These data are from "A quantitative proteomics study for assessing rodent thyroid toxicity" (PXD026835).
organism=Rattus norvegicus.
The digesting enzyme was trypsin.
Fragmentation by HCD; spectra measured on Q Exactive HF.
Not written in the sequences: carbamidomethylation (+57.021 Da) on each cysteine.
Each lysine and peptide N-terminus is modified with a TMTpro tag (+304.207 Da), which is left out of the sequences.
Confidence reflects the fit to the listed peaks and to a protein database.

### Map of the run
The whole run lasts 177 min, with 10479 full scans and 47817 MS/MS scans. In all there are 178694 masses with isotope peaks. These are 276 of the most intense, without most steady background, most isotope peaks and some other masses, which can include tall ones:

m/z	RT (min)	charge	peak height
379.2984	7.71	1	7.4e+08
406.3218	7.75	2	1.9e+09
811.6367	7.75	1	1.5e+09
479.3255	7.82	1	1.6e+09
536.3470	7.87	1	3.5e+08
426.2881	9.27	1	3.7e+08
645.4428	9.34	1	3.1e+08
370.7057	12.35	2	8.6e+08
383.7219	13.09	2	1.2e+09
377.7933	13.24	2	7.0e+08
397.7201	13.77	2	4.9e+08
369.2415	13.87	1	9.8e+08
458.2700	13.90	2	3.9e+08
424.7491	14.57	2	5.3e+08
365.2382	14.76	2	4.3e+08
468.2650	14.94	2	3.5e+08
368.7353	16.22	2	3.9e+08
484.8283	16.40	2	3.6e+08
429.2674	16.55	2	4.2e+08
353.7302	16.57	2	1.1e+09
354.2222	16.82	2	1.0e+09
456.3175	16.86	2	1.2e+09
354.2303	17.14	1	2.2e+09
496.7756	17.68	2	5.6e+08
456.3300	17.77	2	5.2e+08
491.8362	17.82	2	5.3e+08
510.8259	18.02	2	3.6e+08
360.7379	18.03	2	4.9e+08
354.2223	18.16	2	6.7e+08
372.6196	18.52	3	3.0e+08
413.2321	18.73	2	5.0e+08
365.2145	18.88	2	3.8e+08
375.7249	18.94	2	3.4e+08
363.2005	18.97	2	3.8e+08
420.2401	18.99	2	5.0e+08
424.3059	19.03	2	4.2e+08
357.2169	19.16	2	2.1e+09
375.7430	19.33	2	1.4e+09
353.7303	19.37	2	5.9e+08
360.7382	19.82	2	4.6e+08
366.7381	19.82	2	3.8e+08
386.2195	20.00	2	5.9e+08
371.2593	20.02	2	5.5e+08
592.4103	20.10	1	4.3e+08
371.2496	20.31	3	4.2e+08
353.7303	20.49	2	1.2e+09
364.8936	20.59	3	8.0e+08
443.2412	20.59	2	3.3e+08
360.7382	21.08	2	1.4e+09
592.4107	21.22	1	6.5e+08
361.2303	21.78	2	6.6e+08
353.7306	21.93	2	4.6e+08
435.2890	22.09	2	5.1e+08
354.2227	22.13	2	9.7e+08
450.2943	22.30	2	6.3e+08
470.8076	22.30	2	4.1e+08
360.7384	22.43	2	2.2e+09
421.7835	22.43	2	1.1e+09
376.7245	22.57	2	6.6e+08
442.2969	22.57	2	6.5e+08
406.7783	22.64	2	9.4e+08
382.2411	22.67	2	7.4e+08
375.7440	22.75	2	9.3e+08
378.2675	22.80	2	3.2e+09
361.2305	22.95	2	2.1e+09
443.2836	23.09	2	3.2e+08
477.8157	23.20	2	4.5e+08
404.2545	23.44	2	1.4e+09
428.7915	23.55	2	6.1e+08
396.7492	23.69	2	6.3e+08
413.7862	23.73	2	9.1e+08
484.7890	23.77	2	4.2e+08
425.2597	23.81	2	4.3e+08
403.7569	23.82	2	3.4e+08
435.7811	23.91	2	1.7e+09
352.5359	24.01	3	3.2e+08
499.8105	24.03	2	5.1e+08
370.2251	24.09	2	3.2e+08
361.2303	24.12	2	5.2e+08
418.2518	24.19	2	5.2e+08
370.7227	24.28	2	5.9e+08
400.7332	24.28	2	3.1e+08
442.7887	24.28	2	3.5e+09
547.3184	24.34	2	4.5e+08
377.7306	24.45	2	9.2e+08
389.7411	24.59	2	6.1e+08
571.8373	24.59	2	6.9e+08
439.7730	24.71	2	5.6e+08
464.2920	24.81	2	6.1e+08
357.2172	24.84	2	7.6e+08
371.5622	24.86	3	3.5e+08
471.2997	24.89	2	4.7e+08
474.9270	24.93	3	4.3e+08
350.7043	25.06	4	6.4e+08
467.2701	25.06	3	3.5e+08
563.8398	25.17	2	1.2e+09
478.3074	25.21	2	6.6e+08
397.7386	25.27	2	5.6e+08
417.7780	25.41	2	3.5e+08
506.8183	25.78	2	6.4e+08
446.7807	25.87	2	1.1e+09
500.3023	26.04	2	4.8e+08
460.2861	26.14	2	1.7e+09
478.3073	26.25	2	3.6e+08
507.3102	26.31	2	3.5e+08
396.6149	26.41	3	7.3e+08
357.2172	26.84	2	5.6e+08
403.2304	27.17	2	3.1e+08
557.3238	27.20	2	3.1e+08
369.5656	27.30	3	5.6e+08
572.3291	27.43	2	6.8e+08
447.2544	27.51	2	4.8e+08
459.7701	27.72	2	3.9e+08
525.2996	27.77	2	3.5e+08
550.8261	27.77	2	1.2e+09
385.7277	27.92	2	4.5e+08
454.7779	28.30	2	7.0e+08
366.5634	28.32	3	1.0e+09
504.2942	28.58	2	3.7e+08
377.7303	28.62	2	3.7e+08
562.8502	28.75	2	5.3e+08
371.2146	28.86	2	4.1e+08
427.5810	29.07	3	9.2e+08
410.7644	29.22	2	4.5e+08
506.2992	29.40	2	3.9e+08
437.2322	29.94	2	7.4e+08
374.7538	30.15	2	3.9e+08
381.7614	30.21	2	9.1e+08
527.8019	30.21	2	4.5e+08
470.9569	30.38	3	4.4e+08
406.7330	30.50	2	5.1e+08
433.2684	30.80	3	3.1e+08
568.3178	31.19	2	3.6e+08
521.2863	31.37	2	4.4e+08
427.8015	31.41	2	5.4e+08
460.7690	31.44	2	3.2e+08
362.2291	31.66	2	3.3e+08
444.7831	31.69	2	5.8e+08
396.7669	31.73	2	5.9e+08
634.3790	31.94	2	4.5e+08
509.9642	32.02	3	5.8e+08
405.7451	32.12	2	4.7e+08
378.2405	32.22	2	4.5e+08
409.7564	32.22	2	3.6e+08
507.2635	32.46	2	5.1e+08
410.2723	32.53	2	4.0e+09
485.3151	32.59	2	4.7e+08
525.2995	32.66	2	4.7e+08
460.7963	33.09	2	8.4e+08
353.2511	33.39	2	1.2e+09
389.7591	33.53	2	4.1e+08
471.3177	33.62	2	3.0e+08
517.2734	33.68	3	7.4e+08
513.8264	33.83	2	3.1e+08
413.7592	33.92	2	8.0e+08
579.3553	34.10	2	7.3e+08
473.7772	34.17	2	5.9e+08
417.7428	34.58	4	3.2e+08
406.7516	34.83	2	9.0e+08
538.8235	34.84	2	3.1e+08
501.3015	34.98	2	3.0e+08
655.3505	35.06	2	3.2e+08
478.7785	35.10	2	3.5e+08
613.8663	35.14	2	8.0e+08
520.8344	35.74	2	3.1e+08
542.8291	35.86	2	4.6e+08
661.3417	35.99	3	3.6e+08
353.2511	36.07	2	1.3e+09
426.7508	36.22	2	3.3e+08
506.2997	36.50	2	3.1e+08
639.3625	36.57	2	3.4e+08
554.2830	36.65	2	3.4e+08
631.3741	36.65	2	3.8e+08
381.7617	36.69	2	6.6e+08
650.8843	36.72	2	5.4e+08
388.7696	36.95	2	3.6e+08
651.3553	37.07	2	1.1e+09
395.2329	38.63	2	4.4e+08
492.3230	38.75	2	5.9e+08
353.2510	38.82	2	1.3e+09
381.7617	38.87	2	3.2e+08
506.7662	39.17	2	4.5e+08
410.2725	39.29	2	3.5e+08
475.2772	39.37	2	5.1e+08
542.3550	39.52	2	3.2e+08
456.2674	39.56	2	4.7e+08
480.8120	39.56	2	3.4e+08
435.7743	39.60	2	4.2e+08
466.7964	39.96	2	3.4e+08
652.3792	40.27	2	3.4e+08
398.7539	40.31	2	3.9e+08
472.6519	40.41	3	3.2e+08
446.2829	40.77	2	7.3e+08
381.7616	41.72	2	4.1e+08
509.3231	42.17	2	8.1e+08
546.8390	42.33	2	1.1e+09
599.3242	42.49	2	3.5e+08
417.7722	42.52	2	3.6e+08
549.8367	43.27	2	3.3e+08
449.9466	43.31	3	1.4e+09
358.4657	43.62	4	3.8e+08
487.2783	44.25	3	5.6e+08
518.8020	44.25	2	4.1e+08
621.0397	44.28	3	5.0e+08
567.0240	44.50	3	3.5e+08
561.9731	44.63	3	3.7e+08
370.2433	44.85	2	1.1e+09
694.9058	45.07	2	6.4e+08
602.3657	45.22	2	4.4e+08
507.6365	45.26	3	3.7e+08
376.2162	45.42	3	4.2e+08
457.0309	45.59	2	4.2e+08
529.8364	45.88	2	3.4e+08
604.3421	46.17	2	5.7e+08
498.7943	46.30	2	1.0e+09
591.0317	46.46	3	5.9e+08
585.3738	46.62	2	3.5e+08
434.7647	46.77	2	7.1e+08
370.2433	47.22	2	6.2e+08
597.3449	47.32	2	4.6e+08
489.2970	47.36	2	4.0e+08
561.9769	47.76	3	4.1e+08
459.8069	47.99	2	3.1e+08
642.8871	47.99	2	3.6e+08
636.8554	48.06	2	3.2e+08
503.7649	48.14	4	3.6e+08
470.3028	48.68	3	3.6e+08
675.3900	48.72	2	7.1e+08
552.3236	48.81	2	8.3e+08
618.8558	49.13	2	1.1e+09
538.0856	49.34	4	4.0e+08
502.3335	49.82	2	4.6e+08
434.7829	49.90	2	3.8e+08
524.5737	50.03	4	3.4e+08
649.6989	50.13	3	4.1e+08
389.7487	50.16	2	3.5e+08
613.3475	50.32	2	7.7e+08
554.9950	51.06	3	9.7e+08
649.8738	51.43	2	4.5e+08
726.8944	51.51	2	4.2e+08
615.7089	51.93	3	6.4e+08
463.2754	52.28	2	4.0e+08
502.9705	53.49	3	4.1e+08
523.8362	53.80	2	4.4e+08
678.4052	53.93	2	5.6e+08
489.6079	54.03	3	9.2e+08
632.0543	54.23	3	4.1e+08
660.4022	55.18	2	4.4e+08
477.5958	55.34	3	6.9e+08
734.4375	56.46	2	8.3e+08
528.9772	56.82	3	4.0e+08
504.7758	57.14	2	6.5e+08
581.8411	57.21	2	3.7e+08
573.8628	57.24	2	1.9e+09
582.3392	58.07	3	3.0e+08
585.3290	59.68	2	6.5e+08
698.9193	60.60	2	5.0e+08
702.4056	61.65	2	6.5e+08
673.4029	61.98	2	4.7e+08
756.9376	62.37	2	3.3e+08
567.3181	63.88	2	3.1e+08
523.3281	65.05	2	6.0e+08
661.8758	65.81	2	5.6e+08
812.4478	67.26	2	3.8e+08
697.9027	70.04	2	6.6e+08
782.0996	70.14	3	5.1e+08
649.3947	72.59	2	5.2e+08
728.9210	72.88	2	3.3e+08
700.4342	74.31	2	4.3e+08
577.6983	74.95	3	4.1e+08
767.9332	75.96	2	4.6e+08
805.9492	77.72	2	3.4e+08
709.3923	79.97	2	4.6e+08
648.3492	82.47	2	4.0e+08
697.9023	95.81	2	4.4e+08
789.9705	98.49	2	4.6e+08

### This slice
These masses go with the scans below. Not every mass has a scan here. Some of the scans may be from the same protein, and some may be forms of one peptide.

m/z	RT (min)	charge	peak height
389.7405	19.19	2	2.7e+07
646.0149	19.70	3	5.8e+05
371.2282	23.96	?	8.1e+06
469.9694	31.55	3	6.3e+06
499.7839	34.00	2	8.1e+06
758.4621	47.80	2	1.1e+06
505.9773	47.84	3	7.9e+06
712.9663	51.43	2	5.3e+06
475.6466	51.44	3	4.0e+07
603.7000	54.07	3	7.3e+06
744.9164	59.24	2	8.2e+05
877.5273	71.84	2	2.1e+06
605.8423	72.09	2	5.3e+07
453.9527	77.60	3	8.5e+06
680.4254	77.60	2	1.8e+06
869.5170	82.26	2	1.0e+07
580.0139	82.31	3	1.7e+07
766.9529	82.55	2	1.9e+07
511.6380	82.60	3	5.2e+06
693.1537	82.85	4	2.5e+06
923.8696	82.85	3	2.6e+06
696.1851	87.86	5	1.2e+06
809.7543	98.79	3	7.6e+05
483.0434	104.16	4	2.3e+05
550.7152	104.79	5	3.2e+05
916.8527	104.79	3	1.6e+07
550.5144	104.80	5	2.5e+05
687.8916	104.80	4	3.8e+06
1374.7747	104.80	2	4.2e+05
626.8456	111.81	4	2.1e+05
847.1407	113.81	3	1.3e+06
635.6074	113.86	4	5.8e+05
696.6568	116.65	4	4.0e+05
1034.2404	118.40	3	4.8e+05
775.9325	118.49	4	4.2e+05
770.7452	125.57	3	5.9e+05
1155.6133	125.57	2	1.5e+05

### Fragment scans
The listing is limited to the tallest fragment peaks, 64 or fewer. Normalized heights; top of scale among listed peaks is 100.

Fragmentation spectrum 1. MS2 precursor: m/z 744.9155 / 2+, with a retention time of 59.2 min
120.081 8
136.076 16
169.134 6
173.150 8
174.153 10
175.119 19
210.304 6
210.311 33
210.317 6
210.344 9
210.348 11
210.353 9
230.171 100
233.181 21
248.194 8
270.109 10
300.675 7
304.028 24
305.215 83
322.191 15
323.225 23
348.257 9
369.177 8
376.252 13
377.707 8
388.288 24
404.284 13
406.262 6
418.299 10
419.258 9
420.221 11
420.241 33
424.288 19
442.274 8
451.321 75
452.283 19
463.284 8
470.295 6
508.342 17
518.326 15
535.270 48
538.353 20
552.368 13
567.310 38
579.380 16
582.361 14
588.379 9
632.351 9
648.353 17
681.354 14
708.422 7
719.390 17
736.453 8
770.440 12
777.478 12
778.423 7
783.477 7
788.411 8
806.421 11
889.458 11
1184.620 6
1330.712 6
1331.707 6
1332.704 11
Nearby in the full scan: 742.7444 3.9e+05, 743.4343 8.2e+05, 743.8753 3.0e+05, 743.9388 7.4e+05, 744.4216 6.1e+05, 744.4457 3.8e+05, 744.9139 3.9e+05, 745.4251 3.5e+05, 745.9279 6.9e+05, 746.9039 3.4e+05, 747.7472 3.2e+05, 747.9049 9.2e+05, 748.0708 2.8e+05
Possible identities: {"DDLASTMK": "99%"}
Annotated peaks: intact tag = 305.22, b1 = 420.24, y1 = 451.32, b2 = 535.27, y2 = 582.36, b3 = 648.35, b4 = 719.39, y4 = 770.44, a5 = 778.42, b5-18 = 788.41, b5 = 806.42, b6-18 = 889.46

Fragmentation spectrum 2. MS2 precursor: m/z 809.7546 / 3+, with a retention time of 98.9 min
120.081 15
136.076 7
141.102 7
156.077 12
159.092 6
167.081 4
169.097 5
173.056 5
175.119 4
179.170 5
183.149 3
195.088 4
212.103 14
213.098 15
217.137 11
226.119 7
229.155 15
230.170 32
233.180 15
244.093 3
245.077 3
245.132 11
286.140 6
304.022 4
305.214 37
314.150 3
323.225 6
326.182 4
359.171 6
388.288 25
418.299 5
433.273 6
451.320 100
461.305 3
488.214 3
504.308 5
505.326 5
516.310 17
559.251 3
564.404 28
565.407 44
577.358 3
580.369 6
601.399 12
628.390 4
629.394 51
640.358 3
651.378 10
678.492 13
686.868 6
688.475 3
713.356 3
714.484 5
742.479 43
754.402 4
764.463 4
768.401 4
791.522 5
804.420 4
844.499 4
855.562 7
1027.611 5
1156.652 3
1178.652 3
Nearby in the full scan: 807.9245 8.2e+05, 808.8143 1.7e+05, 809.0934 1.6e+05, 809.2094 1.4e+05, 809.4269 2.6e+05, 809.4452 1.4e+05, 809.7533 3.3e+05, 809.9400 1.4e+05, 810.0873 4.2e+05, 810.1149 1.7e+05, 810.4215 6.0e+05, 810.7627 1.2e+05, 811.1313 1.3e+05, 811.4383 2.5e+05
Possible identities: {"PGGLLLGDEAPNFEANTTIGH": "99%"}
Annotated peaks: imm(F) = 120.08, y1 = 156.08, y2-18 = 195.09, y2 = 213.10, internal-LGD = 286.14, intact tag = 305.21, y3 = 326.18, internal-PNF = 359.17, internal-PNFE = 488.21, b3 = 516.31, internal-PNFEA = 559.25, a4 = 601.40, b4 = 629.39, y7 = 713.36, a5 = 714.48, b5 = 742.48, b6 = 855.56, b8 = 1027.61, b9 = 1156.65

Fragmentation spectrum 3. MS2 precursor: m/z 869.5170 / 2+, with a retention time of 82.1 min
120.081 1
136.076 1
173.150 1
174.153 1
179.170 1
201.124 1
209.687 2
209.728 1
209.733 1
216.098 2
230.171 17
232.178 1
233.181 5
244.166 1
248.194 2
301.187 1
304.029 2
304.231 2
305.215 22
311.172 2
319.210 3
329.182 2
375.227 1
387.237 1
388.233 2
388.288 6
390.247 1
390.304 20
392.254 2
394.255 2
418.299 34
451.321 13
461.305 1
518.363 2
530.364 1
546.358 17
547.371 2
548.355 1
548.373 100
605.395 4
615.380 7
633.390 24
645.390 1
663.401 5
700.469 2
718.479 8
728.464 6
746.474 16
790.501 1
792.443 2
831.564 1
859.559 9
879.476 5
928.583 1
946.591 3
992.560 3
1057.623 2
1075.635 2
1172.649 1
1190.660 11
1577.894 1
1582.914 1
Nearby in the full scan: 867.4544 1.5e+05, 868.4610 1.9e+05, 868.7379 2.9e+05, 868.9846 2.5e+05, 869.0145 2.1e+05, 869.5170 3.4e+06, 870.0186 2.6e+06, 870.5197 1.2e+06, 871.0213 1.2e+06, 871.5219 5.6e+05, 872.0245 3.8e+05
Possible identities: {"IQSILSEDPK": "99%"}
Annotated peaks: internal-SI = 201.12, internal-QS = 216.10, intact tag = 305.22, internal-QSI-18 = 311.17, internal-QSI = 329.18, a1 = 390.30, b1 = 418.30, y1 = 451.32, a2 = 518.36, y2-18 = 530.36, b2 = 546.36, y2 = 548.37, a3 = 605.40, b3-18 = 615.38, b3 = 633.39, y3-18 = 645.39, y3 = 663.40, a4 = 718.48, b4-18 = 728.46, b4 = 746.47, y4 = 792.44, a5 = 831.56, b5 = 859.56, y5 = 879.48, b6-18 = 928.58, b6 = 946.59, y6 = 992.56, b7-18 = 1057.62, b7 = 1075.64, b8-18 = 1172.65, b8 = 1190.66

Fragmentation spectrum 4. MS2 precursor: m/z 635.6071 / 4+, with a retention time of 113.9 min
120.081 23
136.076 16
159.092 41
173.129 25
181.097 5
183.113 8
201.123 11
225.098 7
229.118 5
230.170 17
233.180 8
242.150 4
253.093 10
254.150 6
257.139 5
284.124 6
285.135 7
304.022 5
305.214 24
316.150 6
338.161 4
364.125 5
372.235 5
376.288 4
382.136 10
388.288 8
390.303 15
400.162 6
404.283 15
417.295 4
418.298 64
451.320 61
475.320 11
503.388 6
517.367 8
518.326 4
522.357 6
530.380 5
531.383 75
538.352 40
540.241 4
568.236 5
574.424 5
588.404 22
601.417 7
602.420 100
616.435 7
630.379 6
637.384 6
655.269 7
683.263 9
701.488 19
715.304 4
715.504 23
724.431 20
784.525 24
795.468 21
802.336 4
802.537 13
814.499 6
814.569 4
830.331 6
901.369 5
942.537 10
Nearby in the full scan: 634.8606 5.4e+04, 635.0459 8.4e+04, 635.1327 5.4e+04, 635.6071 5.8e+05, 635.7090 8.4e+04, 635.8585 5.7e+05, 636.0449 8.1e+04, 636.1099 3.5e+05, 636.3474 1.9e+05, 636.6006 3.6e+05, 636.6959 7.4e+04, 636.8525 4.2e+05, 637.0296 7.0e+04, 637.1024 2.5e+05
Possible identities: {"LIALSIDSVEDHFAWSK": "99%"}
Annotated peaks: imm(F) = 120.08, imm(W) = 159.09, internal-LS-28 = 173.13, internal-LS-18 = 183.11, internal-LS = 201.12, internal-DH-28 = 225.10, internal-ID = 229.12, internal-DH = 253.09, internal-HF-28 = 257.14, internal-HF = 285.14, intact tag = 305.21, internal-SID = 316.15, internal-EDH-18 = 364.13, internal-EDH = 382.14, a1 = 390.30, internal-DHF = 400.16, b1 = 418.30, y1 = 451.32, a2 = 503.39, b2 = 531.38, y2 = 538.35, a3 = 574.42, b3 = 602.42, b4 = 715.50, y3 = 724.43, b5-18 = 784.53, y4 = 795.47, b5 = 802.54, y5 = 942.54

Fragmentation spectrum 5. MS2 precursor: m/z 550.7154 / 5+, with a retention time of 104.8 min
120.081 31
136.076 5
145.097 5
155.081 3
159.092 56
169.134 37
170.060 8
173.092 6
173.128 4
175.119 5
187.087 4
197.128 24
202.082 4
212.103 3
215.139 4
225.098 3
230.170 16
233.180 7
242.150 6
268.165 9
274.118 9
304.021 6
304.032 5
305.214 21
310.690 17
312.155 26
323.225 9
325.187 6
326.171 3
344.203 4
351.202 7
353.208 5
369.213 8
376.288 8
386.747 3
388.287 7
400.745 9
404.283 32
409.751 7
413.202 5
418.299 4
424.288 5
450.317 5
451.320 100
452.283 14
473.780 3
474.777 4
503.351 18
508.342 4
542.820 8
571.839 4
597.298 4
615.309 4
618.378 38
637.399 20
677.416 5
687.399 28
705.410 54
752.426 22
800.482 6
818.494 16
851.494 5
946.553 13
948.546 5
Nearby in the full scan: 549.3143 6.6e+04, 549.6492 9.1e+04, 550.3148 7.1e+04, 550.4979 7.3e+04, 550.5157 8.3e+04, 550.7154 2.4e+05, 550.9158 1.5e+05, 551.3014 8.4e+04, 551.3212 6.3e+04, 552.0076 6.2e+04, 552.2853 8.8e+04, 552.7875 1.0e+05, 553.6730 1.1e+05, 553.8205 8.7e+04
Possible identities: {"VVDSLQLTASNPVATPVDWK picked at isotope +1": "99%"}
Annotated peaks: internal-TA-28 = 145.10, internal-TA-18 = 155.08, imm(W) = 159.09, internal-PV-28 = 169.13, internal-TA = 173.09, internal-PV = 197.13, internal-SN = 202.08, internal-NP = 212.10, internal-LT = 215.14, internal-LQ = 242.15, internal-PVA = 268.17, intact tag = 305.21, y2-17^2+ = 310.69, internal-PVD = 312.16, internal-PVAT = 369.21, a1 = 376.29, b1 = 404.28, internal-TPVD = 413.20, y1 = 451.32, y5^2+ = 474.78, b2 = 503.35, b3 = 618.38, y2 = 637.40, a4 = 677.42, b4-18 = 687.40, b4 = 705.41, y3 = 752.43, b5-18 = 800.48, b5 = 818.49, y4 = 851.49, b6 = 946.55, y5 = 948.55

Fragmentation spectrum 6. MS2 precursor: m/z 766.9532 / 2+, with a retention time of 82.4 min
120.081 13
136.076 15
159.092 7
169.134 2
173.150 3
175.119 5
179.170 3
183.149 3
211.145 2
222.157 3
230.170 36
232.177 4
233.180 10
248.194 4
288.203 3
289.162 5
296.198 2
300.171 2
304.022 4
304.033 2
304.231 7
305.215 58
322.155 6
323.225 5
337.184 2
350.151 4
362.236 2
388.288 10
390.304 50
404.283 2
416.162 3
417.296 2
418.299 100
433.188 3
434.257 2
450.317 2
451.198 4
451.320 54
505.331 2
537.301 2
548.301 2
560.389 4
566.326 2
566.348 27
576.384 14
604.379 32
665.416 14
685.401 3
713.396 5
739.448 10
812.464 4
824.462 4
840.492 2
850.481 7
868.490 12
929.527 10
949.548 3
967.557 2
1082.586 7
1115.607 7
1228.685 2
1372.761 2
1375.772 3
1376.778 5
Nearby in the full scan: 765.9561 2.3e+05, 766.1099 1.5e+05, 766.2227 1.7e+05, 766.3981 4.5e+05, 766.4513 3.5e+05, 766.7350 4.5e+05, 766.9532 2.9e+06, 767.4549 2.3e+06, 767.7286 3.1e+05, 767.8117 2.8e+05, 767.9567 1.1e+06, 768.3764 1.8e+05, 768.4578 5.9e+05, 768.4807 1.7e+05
Possible identities: {"LWYTVDK": "98%"}
Annotated peaks: imm(Y) = 136.08, imm(W) = 159.09, intact tag = 305.22, internal-WY-28 = 322.16, internal-WY = 350.15, a1 = 390.30, b1 = 418.30, internal-WYT-18 = 433.19, internal-WYT = 451.20, y1 = 451.32, y2 = 566.35, a2 = 576.38, b2 = 604.38, y3 = 665.42, a3 = 739.45, a4 = 840.49, b4-18 = 850.48, b4 = 868.49, y5 = 929.53, b5-18 = 949.55, b5 = 967.56, b6 = 1082.59, y6 = 1115.61

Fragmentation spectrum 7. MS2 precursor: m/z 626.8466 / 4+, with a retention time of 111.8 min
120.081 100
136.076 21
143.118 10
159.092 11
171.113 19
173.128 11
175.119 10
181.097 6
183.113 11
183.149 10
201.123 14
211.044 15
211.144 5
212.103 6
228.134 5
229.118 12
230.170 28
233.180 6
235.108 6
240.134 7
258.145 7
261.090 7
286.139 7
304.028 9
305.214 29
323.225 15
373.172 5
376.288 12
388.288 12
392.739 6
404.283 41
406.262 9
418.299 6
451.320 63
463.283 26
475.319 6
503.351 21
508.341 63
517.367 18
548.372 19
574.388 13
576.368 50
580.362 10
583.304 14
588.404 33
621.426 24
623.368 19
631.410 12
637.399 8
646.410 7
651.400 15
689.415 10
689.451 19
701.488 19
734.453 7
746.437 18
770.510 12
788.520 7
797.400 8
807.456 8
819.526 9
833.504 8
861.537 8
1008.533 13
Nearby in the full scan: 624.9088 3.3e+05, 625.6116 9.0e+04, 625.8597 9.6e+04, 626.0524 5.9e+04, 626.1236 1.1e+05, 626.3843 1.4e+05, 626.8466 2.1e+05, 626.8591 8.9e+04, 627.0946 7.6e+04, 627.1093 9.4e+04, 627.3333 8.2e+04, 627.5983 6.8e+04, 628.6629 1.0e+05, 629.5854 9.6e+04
Possible identities: {"VVADGFDFAN[+0.9840]GIGISLDGK": "60%", "VVADGFDFANGIGISLDGK picked at isotope +1": "30%"}
The 1 Da shift has two readings: isotope or deamidation.
Annotated peaks (first sequence): imm(F) = 120.08, internal-GIG = 228.13, internal-GIS-18 = 240.13, internal-GIS = 258.15, internal-VAD = 286.14, intact tag = 305.21, internal-SLDG = 373.17, a1 = 376.29, b1 = 404.28, y1 = 451.32, b2 = 503.35, y2 = 508.34, b3 = 574.39, y3 = 623.37, b4 = 689.42, b5 = 746.44, b7 = 1008.53

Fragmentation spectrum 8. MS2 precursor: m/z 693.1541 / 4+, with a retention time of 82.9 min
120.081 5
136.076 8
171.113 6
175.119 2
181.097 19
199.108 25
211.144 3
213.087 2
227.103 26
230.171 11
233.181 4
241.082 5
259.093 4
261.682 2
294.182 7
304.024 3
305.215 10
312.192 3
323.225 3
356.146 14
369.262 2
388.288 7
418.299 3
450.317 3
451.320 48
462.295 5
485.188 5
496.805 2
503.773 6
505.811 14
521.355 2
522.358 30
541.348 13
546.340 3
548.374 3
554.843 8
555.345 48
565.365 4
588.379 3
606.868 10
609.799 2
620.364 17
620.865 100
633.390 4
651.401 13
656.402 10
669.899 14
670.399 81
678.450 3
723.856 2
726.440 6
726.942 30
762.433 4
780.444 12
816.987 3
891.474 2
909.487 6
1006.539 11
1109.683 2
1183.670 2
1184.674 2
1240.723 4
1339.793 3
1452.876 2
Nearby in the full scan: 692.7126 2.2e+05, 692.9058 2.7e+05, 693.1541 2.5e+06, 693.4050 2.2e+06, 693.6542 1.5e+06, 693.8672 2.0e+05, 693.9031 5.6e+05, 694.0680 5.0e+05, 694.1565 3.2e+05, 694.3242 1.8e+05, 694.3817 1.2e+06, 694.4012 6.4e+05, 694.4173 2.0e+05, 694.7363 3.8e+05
Possible identities: {"KGESVMVLPTLPEEEAK": "99%"}
Annotated peaks: internal-PT-28 = 171.11, internal-PT-18 = 181.10, internal-PT = 199.11, internal-LP = 211.14, internal-PE = 227.10, internal-EE-18 = 241.08, internal-EE = 259.09, y2^2+ = 261.68, internal-LPT-18 = 294.18, intact tag = 305.22, internal-LPT = 312.19, internal-PEE = 356.15, b1^2+ = 369.26, y1 = 451.32, b3^2+ = 462.30, internal-PEEE = 485.19, b4-18^2+ = 496.81, y6^2+ = 503.77, b4^2+ = 505.81, y2 = 522.36, b5-18^2+ = 546.34, b5^2+ = 555.35, b6^2+ = 620.87, y3-18 = 633.39, y3 = 651.40, b7^2+ = 670.40, b8^2+ = 726.94, y4-18 = 762.43, y4 = 780.44, b10-18^2+ = 816.99, y5-18 = 891.47, y5 = 909.49, y6 = 1006.54, b5 = 1109.68, b6 = 1240.72, b7 = 1339.79, b8 = 1452.88

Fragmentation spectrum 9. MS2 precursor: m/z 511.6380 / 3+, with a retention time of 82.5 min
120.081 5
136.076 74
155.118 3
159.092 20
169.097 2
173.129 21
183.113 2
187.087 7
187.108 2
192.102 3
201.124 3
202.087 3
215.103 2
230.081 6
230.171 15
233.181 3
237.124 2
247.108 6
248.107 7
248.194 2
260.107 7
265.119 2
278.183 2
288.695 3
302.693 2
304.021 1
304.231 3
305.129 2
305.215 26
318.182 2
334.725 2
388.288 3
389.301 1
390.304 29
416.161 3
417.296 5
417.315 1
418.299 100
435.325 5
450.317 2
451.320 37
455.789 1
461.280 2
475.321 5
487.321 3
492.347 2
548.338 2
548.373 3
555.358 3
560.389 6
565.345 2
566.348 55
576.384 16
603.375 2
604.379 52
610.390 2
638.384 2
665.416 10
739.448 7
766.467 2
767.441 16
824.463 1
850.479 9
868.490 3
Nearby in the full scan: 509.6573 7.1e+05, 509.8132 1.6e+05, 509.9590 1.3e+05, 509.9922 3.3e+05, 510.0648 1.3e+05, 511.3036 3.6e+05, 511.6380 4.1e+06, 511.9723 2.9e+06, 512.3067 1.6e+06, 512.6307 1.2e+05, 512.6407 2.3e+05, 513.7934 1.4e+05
The same neutral mass as scan 6, at another charge and at about the same time. Shared peaks include that scan's b1, b2, b4, y1, y2 and y3.
Possible identities: {"LWYTVDK": "99%"}
Annotated peaks: imm(Y) = 136.08, imm(W) = 159.09, internal-TV-28 = 173.13, internal-TV-18 = 183.11, internal-VD-28 = 187.11, internal-TV = 201.12, internal-VD = 215.10, internal-YT-28 = 237.12, internal-YT-18 = 247.11, internal-YT = 265.12, intact tag = 305.22, a1 = 390.30, b1 = 418.30, y1 = 451.32, y2-18 = 548.34, y2 = 566.35, a2 = 576.38, b2 = 604.38, y3 = 665.42, a3 = 739.45, y4 = 766.47, b3 = 767.44, b4-18 = 850.48, b4 = 868.49

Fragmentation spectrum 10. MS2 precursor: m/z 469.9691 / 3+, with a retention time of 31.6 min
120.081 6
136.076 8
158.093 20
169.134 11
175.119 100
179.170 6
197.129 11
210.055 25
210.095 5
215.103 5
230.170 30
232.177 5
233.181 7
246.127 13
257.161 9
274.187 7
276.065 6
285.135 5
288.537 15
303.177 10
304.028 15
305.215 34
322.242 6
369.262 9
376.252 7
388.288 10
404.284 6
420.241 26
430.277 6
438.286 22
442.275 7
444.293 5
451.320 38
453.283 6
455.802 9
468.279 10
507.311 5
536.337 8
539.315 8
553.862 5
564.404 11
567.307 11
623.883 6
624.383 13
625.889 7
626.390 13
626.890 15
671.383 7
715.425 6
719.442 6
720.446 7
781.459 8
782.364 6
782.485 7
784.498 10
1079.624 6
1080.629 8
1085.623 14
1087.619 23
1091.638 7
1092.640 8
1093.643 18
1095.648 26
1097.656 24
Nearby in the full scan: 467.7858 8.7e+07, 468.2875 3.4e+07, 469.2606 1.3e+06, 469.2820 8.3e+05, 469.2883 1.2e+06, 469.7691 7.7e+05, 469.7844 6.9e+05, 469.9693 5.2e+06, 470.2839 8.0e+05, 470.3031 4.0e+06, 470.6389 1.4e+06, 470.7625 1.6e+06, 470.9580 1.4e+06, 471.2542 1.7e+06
Possible identities: {"KSNPVVR": "90%"}
Annotated peaks: y1-17 = 158.09, y1 = 175.12, y2-17 = 257.16, y2 = 274.19, intact tag = 305.22, b1^2+ = 369.26, y4-17 = 453.28, y6 = 671.38

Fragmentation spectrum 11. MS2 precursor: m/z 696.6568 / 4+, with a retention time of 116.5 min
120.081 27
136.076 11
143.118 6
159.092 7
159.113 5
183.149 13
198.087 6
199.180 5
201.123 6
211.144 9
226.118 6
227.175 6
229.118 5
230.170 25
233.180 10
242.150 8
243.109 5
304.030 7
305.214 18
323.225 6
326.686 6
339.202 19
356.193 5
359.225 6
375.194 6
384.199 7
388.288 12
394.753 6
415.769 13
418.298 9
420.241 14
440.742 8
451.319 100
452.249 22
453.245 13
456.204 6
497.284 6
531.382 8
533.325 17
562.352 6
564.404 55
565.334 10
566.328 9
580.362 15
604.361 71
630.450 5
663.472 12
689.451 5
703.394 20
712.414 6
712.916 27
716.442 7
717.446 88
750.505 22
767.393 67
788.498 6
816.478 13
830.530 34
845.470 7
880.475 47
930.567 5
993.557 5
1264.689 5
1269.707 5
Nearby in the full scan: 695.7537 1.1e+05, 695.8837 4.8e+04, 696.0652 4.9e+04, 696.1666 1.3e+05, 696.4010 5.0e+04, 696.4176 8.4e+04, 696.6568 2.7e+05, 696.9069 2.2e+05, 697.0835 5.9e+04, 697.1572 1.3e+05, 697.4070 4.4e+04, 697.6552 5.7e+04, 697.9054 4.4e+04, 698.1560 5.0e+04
Possible identities: {"DLAILLGMLDPAEKDEK": "99%"}
Annotated peaks: intact tag = 305.21, b1 = 420.24, y1 = 451.32, b2 = 533.33, y2-18 = 562.35, y2 = 580.36, b3 = 604.36, a4 = 689.45, y7^2+ = 712.92, b4 = 717.45, b5 = 830.53, internal-PAEKD = 845.47

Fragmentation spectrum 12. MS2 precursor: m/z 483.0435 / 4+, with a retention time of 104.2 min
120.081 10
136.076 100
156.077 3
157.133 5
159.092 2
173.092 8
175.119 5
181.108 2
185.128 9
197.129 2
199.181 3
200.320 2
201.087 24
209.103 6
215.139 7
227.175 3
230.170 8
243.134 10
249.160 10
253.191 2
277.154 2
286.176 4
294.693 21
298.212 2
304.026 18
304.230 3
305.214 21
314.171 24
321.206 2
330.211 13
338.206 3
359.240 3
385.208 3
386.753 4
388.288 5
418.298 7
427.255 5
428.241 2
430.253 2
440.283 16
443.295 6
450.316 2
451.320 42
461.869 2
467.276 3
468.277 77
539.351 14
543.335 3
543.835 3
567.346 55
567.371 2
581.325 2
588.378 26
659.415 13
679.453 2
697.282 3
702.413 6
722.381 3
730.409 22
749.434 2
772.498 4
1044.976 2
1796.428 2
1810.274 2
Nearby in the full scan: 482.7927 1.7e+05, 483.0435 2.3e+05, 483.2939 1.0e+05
Possible identities: {"YVYIAELLAHK picked at isotope +1": "99%"}
Annotated peaks: imm(Y) = 136.08, internal-IA-28 = 157.13, internal-AE-28 = 173.09, internal-AH-28 = 181.11, internal-IA = 185.13, internal-LL-28 = 199.18, internal-AE = 201.09, internal-AH = 209.10, internal-EL-28 = 215.14, internal-LL = 227.18, internal-EL = 243.13, internal-YI-28 = 249.16, internal-YI = 277.15, y2-17^2+ = 286.18, y2^2+ = 294.69, internal-LLA = 298.21, intact tag = 305.21, internal-IAE = 314.17, y3^2+ = 330.21, y4^2+ = 386.75, internal-IAEL = 427.26, a1 = 440.28, y5^2+ = 443.30, y1 = 451.32, b1 = 468.28, a2 = 539.35, y7^2+ = 543.34, y7^2+ isotope = 543.84, b2 = 567.35, y2 = 588.38, y3 = 659.42, a3 = 702.41, b3 = 730.41, y4 = 772.50

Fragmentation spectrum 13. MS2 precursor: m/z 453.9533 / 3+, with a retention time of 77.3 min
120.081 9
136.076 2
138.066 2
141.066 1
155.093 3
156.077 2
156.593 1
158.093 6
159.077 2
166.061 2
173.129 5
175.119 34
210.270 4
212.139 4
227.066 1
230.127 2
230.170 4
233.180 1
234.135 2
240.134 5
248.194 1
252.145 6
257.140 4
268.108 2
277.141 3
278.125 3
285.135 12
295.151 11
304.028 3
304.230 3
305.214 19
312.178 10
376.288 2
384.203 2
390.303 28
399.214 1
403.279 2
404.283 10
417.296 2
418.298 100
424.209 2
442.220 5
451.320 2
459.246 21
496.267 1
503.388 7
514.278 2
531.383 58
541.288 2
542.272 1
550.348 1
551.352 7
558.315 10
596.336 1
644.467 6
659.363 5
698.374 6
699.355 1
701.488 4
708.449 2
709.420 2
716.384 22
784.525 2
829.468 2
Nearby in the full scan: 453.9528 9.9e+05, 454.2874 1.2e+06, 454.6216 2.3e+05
Possible identities: {"LLIGTVFHR": "99%"}
Annotated peaks: imm(F) = 120.08, internal-GT-18 = 141.07, y2^2+ = 156.59, y1-17 = 158.09, internal-GT = 159.08, y1 = 175.12, y3^2+ = 230.13, internal-FH-28 = 257.14, internal-FH = 285.14, y2-17 = 295.15, intact tag = 305.21, y2 = 312.18, internal-VFH = 384.20, a1 = 390.30, b1 = 418.30, y3-17 = 442.22, y3 = 459.25, a2 = 503.39, b2 = 531.38, y4-17 = 541.29, y4 = 558.32, b3 = 644.47, y5 = 659.36, y6-18 = 698.37, y6-17 = 699.36, b4 = 701.49, y6 = 716.38, b5-18 = 784.53, y7 = 829.47

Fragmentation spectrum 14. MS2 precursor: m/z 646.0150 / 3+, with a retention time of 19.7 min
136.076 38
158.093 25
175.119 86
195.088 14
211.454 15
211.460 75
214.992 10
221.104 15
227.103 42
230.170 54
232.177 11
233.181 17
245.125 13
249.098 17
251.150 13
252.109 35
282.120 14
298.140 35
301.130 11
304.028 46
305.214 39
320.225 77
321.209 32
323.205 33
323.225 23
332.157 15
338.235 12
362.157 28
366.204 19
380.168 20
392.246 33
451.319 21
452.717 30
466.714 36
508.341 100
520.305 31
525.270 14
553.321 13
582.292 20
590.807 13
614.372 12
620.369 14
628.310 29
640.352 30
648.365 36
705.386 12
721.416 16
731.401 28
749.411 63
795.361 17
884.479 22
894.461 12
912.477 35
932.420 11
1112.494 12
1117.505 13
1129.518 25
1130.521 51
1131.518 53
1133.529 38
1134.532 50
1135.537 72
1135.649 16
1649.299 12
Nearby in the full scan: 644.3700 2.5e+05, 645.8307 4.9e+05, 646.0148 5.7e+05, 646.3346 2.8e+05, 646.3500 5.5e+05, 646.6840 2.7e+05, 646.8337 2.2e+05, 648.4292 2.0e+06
Possible identities: {"SQQTYHNQHGK": "99%"}
Annotated peaks: imm(Y) = 136.08, intact tag = 305.21, y3^2+ = 323.21, internal-HNQ = 380.17, b1 = 392.25, y1 = 451.32, y2 = 508.34, b2 = 520.31, b6^2+ = 525.27, b7^2+ = 582.29, a3 = 620.37, b3 = 648.37, a4 = 721.42, b4-18 = 731.40, b4 = 749.41, a5 = 884.48, b5-18 = 894.46, b5 = 912.48

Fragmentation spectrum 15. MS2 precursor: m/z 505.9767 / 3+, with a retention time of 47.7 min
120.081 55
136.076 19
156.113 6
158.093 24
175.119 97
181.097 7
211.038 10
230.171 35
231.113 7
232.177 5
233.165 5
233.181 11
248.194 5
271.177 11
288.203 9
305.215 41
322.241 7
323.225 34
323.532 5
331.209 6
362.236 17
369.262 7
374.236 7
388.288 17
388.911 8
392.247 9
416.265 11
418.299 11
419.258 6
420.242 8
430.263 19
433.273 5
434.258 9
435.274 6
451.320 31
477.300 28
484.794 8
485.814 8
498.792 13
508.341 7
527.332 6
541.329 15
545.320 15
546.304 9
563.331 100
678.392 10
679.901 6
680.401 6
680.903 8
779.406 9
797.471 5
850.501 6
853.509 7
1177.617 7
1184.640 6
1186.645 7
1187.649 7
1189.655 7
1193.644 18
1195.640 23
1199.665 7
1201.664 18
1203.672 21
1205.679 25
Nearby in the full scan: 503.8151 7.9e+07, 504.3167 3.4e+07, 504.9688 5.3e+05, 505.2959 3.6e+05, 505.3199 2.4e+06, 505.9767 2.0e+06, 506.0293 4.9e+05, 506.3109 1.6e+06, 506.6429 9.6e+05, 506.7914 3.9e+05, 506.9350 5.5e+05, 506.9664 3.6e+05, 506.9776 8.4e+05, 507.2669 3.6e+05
Possible identities: {"KTDQFLR": "99%"}
Annotated peaks: imm(F) = 120.08, y1-17 = 158.09, y1 = 175.12, y2-17 = 271.18, y2 = 288.20, intact tag = 305.22, b1^2+ = 369.26, y3 = 435.27, b3^2+ = 477.30, b4^2+ = 541.33, y4-18 = 545.32, y4-17 = 546.30, y4 = 563.33, y6 = 779.41

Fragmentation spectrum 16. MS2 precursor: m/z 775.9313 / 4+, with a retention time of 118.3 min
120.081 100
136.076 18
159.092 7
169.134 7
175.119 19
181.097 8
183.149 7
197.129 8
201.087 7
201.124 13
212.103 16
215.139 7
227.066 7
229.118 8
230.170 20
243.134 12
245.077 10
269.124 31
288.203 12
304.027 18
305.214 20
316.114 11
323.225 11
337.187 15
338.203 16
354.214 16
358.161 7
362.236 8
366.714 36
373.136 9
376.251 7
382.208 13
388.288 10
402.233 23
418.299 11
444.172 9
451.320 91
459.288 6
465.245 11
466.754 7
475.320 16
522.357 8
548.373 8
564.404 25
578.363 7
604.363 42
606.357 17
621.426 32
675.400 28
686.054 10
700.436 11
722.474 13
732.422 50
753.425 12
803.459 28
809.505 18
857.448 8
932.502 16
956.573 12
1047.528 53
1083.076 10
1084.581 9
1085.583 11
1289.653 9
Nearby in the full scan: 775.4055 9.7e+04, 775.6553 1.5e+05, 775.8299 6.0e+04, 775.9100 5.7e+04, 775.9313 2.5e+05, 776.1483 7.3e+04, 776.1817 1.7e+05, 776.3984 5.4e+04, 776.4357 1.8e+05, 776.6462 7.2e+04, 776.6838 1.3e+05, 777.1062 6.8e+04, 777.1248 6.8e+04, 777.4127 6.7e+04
Possible identities: {"GIEAGAEDLEILPNGLTFFSTGLK": "99%"}
Annotated peaks: imm(F) = 120.08, internal-LT-18 = 197.13, internal-EA = 201.09, internal-DL-28 = 201.12, internal-PN = 212.10, internal-LT = 215.14, internal-ED-18 = 227.07, internal-DL = 229.12, internal-IE = 243.13, internal-ED = 245.08, internal-PNG = 269.12, intact tag = 305.21, internal-AED = 316.11, internal-EDL = 358.16, b1 = 362.24, internal-GAED = 373.14, internal-LPNG = 382.21, y1 = 451.32, b2 = 475.32, y2 = 564.40, b3 = 604.36, y3 = 621.43, b4 = 675.40, y4 = 722.47, b5 = 732.42, b6 = 803.46, y5 = 809.51, b7 = 932.50, y6 = 956.57, b8 = 1047.53, b10 = 1289.65

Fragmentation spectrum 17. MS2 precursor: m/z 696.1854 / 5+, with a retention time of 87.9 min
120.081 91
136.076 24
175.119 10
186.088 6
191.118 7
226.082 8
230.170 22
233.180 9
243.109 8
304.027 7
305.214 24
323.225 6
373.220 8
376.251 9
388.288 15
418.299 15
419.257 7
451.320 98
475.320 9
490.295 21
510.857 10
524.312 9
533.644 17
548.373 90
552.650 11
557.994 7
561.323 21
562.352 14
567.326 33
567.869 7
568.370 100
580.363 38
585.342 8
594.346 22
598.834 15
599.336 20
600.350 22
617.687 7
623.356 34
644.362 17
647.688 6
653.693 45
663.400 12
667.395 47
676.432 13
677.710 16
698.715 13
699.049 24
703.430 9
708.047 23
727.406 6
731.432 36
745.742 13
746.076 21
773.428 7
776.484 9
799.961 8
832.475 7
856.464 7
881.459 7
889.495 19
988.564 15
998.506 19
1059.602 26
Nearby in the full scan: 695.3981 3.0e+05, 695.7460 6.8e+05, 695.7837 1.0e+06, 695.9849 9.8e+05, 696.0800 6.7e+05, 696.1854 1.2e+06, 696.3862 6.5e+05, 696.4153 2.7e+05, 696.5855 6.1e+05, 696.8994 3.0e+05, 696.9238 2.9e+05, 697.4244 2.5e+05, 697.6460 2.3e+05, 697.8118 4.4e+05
Possible identities: {"AVLKDPNDHTVCYLLFANQSEK picked at isotope +2": "99%"}
Annotated peaks: imm(F) = 120.08, imm(Y) = 136.08, internal-AN = 186.09, internal-NQ = 243.11, intact tag = 305.21, b1 = 376.25, y1 = 451.32, b2 = 475.32, b4^2+ = 510.86, b9^3+ = 533.64, y2-18 = 562.35, b10^3+ = 567.33, b5^2+ = 568.37, y2 = 580.36, b11^3+ = 600.35, b12^3+ = 653.69, y3 = 667.40, b13^3+ = 708.05, b8^2+ = 731.43, b14^3+ = 745.74, b14^3+ isotope = 746.08, b9^2+ = 799.96

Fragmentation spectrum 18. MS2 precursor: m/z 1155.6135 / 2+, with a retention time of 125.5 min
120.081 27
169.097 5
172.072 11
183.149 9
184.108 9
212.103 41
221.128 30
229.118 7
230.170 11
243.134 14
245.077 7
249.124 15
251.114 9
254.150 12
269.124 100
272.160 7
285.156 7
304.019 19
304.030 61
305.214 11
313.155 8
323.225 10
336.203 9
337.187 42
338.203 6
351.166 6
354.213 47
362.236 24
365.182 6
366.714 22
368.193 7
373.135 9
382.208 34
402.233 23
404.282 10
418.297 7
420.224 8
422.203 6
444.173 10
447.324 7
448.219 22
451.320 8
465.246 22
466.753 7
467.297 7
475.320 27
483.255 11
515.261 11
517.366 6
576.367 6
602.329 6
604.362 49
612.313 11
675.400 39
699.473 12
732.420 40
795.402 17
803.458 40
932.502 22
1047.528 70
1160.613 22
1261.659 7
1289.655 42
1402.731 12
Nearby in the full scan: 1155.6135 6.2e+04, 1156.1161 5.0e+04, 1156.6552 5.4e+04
Relative to scan 16, this peptide measures about 790.48 Da lighter. Recurring here: scan 16's b2, b3, b4, b5, b6, b7, b8 and b10.
Possible identities: {"GIEAGAEDLEILPNGLTFF": "99%"}
Annotated peaks: imm(F) = 120.08, internal-GLT-18 = 254.15, internal-PNG = 269.12, internal-GLT = 272.16, internal-NGL = 285.16, intact tag = 305.21, y2 = 313.16, b1 = 362.24, internal-GAED = 373.14, internal-LPNG = 382.21, a2 = 447.32, b2 = 475.32, internal-PNGLT = 483.26, a3 = 576.37, b3 = 604.36, b4 = 675.40, b5 = 732.42, y7 = 795.40, b6 = 803.46, b7 = 932.50, b8 = 1047.53, b9 = 1160.61, a10 = 1261.66, b10 = 1289.66, b11 = 1402.73

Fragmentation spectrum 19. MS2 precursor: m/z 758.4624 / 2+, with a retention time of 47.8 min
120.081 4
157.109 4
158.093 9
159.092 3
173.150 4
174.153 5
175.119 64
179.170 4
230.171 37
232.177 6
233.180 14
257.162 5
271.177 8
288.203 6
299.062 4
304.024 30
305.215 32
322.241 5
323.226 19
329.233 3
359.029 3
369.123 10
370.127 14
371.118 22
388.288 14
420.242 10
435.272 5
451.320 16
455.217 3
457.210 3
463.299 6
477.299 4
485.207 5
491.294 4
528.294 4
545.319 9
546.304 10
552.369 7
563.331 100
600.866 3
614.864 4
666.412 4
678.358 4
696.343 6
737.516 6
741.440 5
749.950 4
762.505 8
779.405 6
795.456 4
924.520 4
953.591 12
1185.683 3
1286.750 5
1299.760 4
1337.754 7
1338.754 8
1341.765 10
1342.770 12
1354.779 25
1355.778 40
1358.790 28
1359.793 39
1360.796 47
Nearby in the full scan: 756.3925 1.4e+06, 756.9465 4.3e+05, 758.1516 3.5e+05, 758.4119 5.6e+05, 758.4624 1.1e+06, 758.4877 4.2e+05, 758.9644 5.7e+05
The same neutral mass as scan 15, in a different charge state and at about the same time. Recurring here: scan 15's y1, y2, y3, y4 and y6.
Possible identities: {"KTDQFLR": "99%"}
Annotated peaks: imm(F) = 120.08, y1-18 = 157.11, y1-17 = 158.09, y1 = 175.12, y2-17 = 271.18, y2 = 288.20, intact tag = 305.22, y3 = 435.27, y4-18 = 545.32, y4-17 = 546.30, y4 = 563.33, b5^2+ = 614.86, y5 = 678.36, b1 = 737.52, precursor-17^2+ = 749.95, y6 = 779.41, b3 = 953.59

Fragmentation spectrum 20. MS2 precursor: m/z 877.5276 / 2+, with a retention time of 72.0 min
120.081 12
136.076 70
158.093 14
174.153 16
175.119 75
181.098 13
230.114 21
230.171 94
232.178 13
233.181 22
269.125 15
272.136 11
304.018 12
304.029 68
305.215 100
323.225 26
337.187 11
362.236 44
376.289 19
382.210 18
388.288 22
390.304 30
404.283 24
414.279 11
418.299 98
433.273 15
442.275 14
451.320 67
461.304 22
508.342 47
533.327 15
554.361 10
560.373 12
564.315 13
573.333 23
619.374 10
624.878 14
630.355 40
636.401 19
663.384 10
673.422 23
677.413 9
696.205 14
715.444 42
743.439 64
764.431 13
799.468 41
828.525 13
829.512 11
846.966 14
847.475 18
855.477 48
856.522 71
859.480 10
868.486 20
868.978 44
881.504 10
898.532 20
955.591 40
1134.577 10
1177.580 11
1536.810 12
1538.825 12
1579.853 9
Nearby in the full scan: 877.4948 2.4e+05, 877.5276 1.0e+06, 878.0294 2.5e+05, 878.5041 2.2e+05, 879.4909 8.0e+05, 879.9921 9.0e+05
Possible identities: {"GPNGLLVYQGK": "99%"}
Annotated peaks: imm(Y) = 136.08, internal-PNG = 269.13, intact tag = 305.22, b1 = 362.24, internal-PNGL = 382.21, y1 = 451.32, y2 = 508.34, b3 = 573.33, y3-17 = 619.37, b4 = 630.36, y3 = 636.40, a5 = 715.44, b5 = 743.44, y4 = 799.47, a6 = 828.53, b6 = 856.52, y5-17 = 881.50, y5 = 898.53, b7 = 955.59

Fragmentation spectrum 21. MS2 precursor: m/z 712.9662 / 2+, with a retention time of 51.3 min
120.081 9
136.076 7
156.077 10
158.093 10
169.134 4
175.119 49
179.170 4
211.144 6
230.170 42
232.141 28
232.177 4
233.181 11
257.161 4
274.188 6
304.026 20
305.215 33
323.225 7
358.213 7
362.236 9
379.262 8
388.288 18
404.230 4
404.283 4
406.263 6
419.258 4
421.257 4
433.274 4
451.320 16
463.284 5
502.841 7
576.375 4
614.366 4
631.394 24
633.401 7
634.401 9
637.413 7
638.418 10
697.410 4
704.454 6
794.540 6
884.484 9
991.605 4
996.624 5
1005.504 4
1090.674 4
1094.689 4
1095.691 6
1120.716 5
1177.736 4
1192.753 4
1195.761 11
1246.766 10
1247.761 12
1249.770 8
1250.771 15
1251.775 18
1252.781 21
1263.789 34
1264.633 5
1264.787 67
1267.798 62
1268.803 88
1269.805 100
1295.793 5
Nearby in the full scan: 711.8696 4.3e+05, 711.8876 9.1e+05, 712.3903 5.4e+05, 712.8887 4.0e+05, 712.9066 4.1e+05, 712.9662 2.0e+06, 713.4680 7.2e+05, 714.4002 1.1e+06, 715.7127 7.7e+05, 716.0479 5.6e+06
Possible identities: {"GKPLFVR": "98%"}
Annotated peaks: imm(F) = 120.08, y1-17 = 158.09, y1 = 175.12, y2-17 = 257.16, y2 = 274.19, intact tag = 305.22, b1 = 362.24, y3-17 = 404.23, y3 = 421.26, b4^2+ = 502.84, b5^2+ = 576.38, y5-17 = 614.37, y5 = 631.39, precursor-17^2+ = 704.45, b2 = 794.54

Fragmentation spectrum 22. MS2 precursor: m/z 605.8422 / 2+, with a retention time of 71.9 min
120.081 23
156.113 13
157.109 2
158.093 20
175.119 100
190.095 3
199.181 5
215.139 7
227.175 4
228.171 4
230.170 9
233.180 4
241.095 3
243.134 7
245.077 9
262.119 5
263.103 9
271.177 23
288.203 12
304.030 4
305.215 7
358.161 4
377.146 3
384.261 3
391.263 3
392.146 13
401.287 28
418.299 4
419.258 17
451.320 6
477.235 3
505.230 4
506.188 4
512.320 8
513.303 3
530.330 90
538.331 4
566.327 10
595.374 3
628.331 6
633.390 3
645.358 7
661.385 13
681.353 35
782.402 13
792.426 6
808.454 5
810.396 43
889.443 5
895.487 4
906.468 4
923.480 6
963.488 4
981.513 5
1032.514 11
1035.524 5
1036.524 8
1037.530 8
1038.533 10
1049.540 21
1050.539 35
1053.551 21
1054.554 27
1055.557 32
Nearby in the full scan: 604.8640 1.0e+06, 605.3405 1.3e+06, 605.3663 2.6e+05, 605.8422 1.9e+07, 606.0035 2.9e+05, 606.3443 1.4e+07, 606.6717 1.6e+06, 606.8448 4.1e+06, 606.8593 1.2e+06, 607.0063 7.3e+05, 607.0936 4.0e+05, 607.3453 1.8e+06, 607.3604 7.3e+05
Possible identities: {"NFDEILR": "99%"}
Annotated peaks: imm(F) = 120.08, y1-18 = 157.11, y1-17 = 158.09, y1 = 175.12, internal-IL-28 = 199.18, internal-EI-28 = 215.14, internal-IL = 227.18, internal-EI = 243.13, internal-DE = 245.08, internal-FD = 263.10, y2-17 = 271.18, y2 = 288.20, intact tag = 305.22, internal-DEI = 358.16, y3-17 = 384.26, a1 = 391.26, internal-FDE = 392.15, y3 = 401.29, b1 = 419.26, internal-FDEI = 505.23, y4-18 = 512.32, y4-17 = 513.30, y4 = 530.33, a2 = 538.33, b2 = 566.33, y5-17 = 628.33, y5 = 645.36, b3 = 681.35, a4 = 782.40, y6 = 792.43, b4 = 810.40, a5 = 895.49, b5 = 923.48

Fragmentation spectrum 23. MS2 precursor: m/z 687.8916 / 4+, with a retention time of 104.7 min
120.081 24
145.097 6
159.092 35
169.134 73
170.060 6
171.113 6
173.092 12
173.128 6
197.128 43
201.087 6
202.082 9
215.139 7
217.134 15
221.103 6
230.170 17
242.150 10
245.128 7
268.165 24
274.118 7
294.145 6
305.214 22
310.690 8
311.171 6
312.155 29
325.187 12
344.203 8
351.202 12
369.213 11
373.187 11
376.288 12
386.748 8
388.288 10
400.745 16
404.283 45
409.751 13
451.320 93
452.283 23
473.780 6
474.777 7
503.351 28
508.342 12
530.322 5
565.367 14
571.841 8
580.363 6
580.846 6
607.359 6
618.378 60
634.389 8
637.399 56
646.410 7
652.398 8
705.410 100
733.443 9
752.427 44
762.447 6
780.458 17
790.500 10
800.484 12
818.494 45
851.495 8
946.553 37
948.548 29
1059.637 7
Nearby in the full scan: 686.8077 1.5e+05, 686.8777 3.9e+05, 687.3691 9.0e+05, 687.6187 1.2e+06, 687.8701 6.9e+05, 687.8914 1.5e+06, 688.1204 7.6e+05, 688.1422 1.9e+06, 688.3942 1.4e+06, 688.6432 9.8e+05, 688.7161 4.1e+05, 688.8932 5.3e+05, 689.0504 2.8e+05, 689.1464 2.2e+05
Possible identities: {"VVDSLQLTASNPVATPVDWK": "99%"}
Annotated peaks: internal-TA-28 = 145.10, imm(W) = 159.09, internal-PV-28 = 169.13, internal-VA = 171.11, internal-TA = 173.09, internal-PV = 197.13, internal-SN = 202.08, internal-LT = 215.14, internal-LQ = 242.15, internal-PVA = 268.17, intact tag = 305.21, y2-17^2+ = 310.69, internal-NPV = 311.17, internal-PVD = 312.16, internal-PVAT = 369.21, a1 = 376.29, b1 = 404.28, y1 = 451.32, y5^2+ = 474.78, b2 = 503.35, b3 = 618.38, y2 = 637.40, b4 = 705.41, y3 = 752.43, a5 = 790.50, b5-18 = 800.48, b5 = 818.49, y4 = 851.50, b6 = 946.55, y5 = 948.55, b7 = 1059.64

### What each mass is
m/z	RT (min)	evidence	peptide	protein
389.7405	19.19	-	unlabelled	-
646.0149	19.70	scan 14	SQQTYHNQHGK	Galt
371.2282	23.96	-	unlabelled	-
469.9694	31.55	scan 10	KSNPVVR	Cyb5r3
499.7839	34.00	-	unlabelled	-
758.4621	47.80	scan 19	KTDQFLR	Coq9
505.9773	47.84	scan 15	KTDQFLR	Coq9
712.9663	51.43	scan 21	GKPLFVR	Uqcrfs1
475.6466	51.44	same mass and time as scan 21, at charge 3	GKPLFVR	Uqcrfs1
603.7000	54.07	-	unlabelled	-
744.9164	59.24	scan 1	DDLASTMK	Galt
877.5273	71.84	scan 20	GPNGLLVYQGK	Cyb5r3
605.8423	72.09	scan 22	NFDEILR	Prdx6
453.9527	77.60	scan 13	LLIGTVFHR	Pon1
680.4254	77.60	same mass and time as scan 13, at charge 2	LLIGTVFHR	Pon1
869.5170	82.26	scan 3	IQSILSEDPK	Pon1
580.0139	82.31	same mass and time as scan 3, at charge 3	IQSILSEDPK	Pon1
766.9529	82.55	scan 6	LWYTVDK	Cyb5r3
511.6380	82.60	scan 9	LWYTVDK	Cyb5r3
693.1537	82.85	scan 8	KGESVMVLPTLPEEEAK	Prdx6
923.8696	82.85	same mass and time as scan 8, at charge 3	KGESVMVLPTLPEEEAK	Prdx6
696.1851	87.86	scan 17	AVLKDPNDHTVCYLLFANQSEK picked at isotope +2	Cyb5r3
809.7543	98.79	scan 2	PGGLLLGDEAPNFEANTTIGH	Prdx6
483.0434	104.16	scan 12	YVYIAELLAHK picked at isotope +1	Pon1
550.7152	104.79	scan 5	VVDSLQLTASNPVATPVDWK picked at isotope +1	Prdx6
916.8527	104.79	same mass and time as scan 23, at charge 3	VVDSLQLTASNPVATPVDWK	Prdx6
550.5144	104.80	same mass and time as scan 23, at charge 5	VVDSLQLTASNPVATPVDWK	Prdx6
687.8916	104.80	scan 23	VVDSLQLTASNPVATPVDWK	Prdx6
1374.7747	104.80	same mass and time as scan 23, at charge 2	VVDSLQLTASNPVATPVDWK	Prdx6
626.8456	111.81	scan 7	VVADGFDFAN[+0.9840]GIGISLDGK (uncertain)	Pon1
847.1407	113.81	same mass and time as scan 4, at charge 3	LIALSIDSVEDHFAWSK	Prdx6
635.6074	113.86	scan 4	LIALSIDSVEDHFAWSK	Prdx6
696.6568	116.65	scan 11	DLAILLGMLDPAEKDEK	Prdx6
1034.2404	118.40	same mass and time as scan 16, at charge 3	GIEAGAEDLEILPNGLTFFSTGLK	Pon1
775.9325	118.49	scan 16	GIEAGAEDLEILPNGLTFFSTGLK	Pon1
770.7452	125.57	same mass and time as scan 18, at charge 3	GIEAGAEDLEILPNGLTFF	Pon1
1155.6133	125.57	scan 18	GIEAGAEDLEILPNGLTFF	Pon1

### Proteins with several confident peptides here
- Scans 1 and 14: 2 peptides of Galactose-1-phosphate uridylyltransferase (Galt, P43424). These scans cover residues 205-215 and 273-280 of its 379 residues.
- Scans 2, 4, 5, 8, 11, 22 and 23: 6 peptides of Peroxiredoxin-6 (Prdx6, O35244). These scans cover residues 2-22, 68-84, 109-125 and 156-199 of its 224 residues.
- Scans 3, 7, 12, 13, 16 and 18: 6 peptides of Serum paraoxonase/arylesterase 1 (Pon1, P55159). These scans cover residues 47-70, 215-244, 307-316 and 341-349 of its 355 residues.
- Scans 6, 9, 10, 17 and 20: 4 peptides of NADH-cytochrome b5 reductase 3 (Cyb5r3, P20070). These scans cover residues 144-154, 164-170, 193-214 and 235-241 of its 301 residues.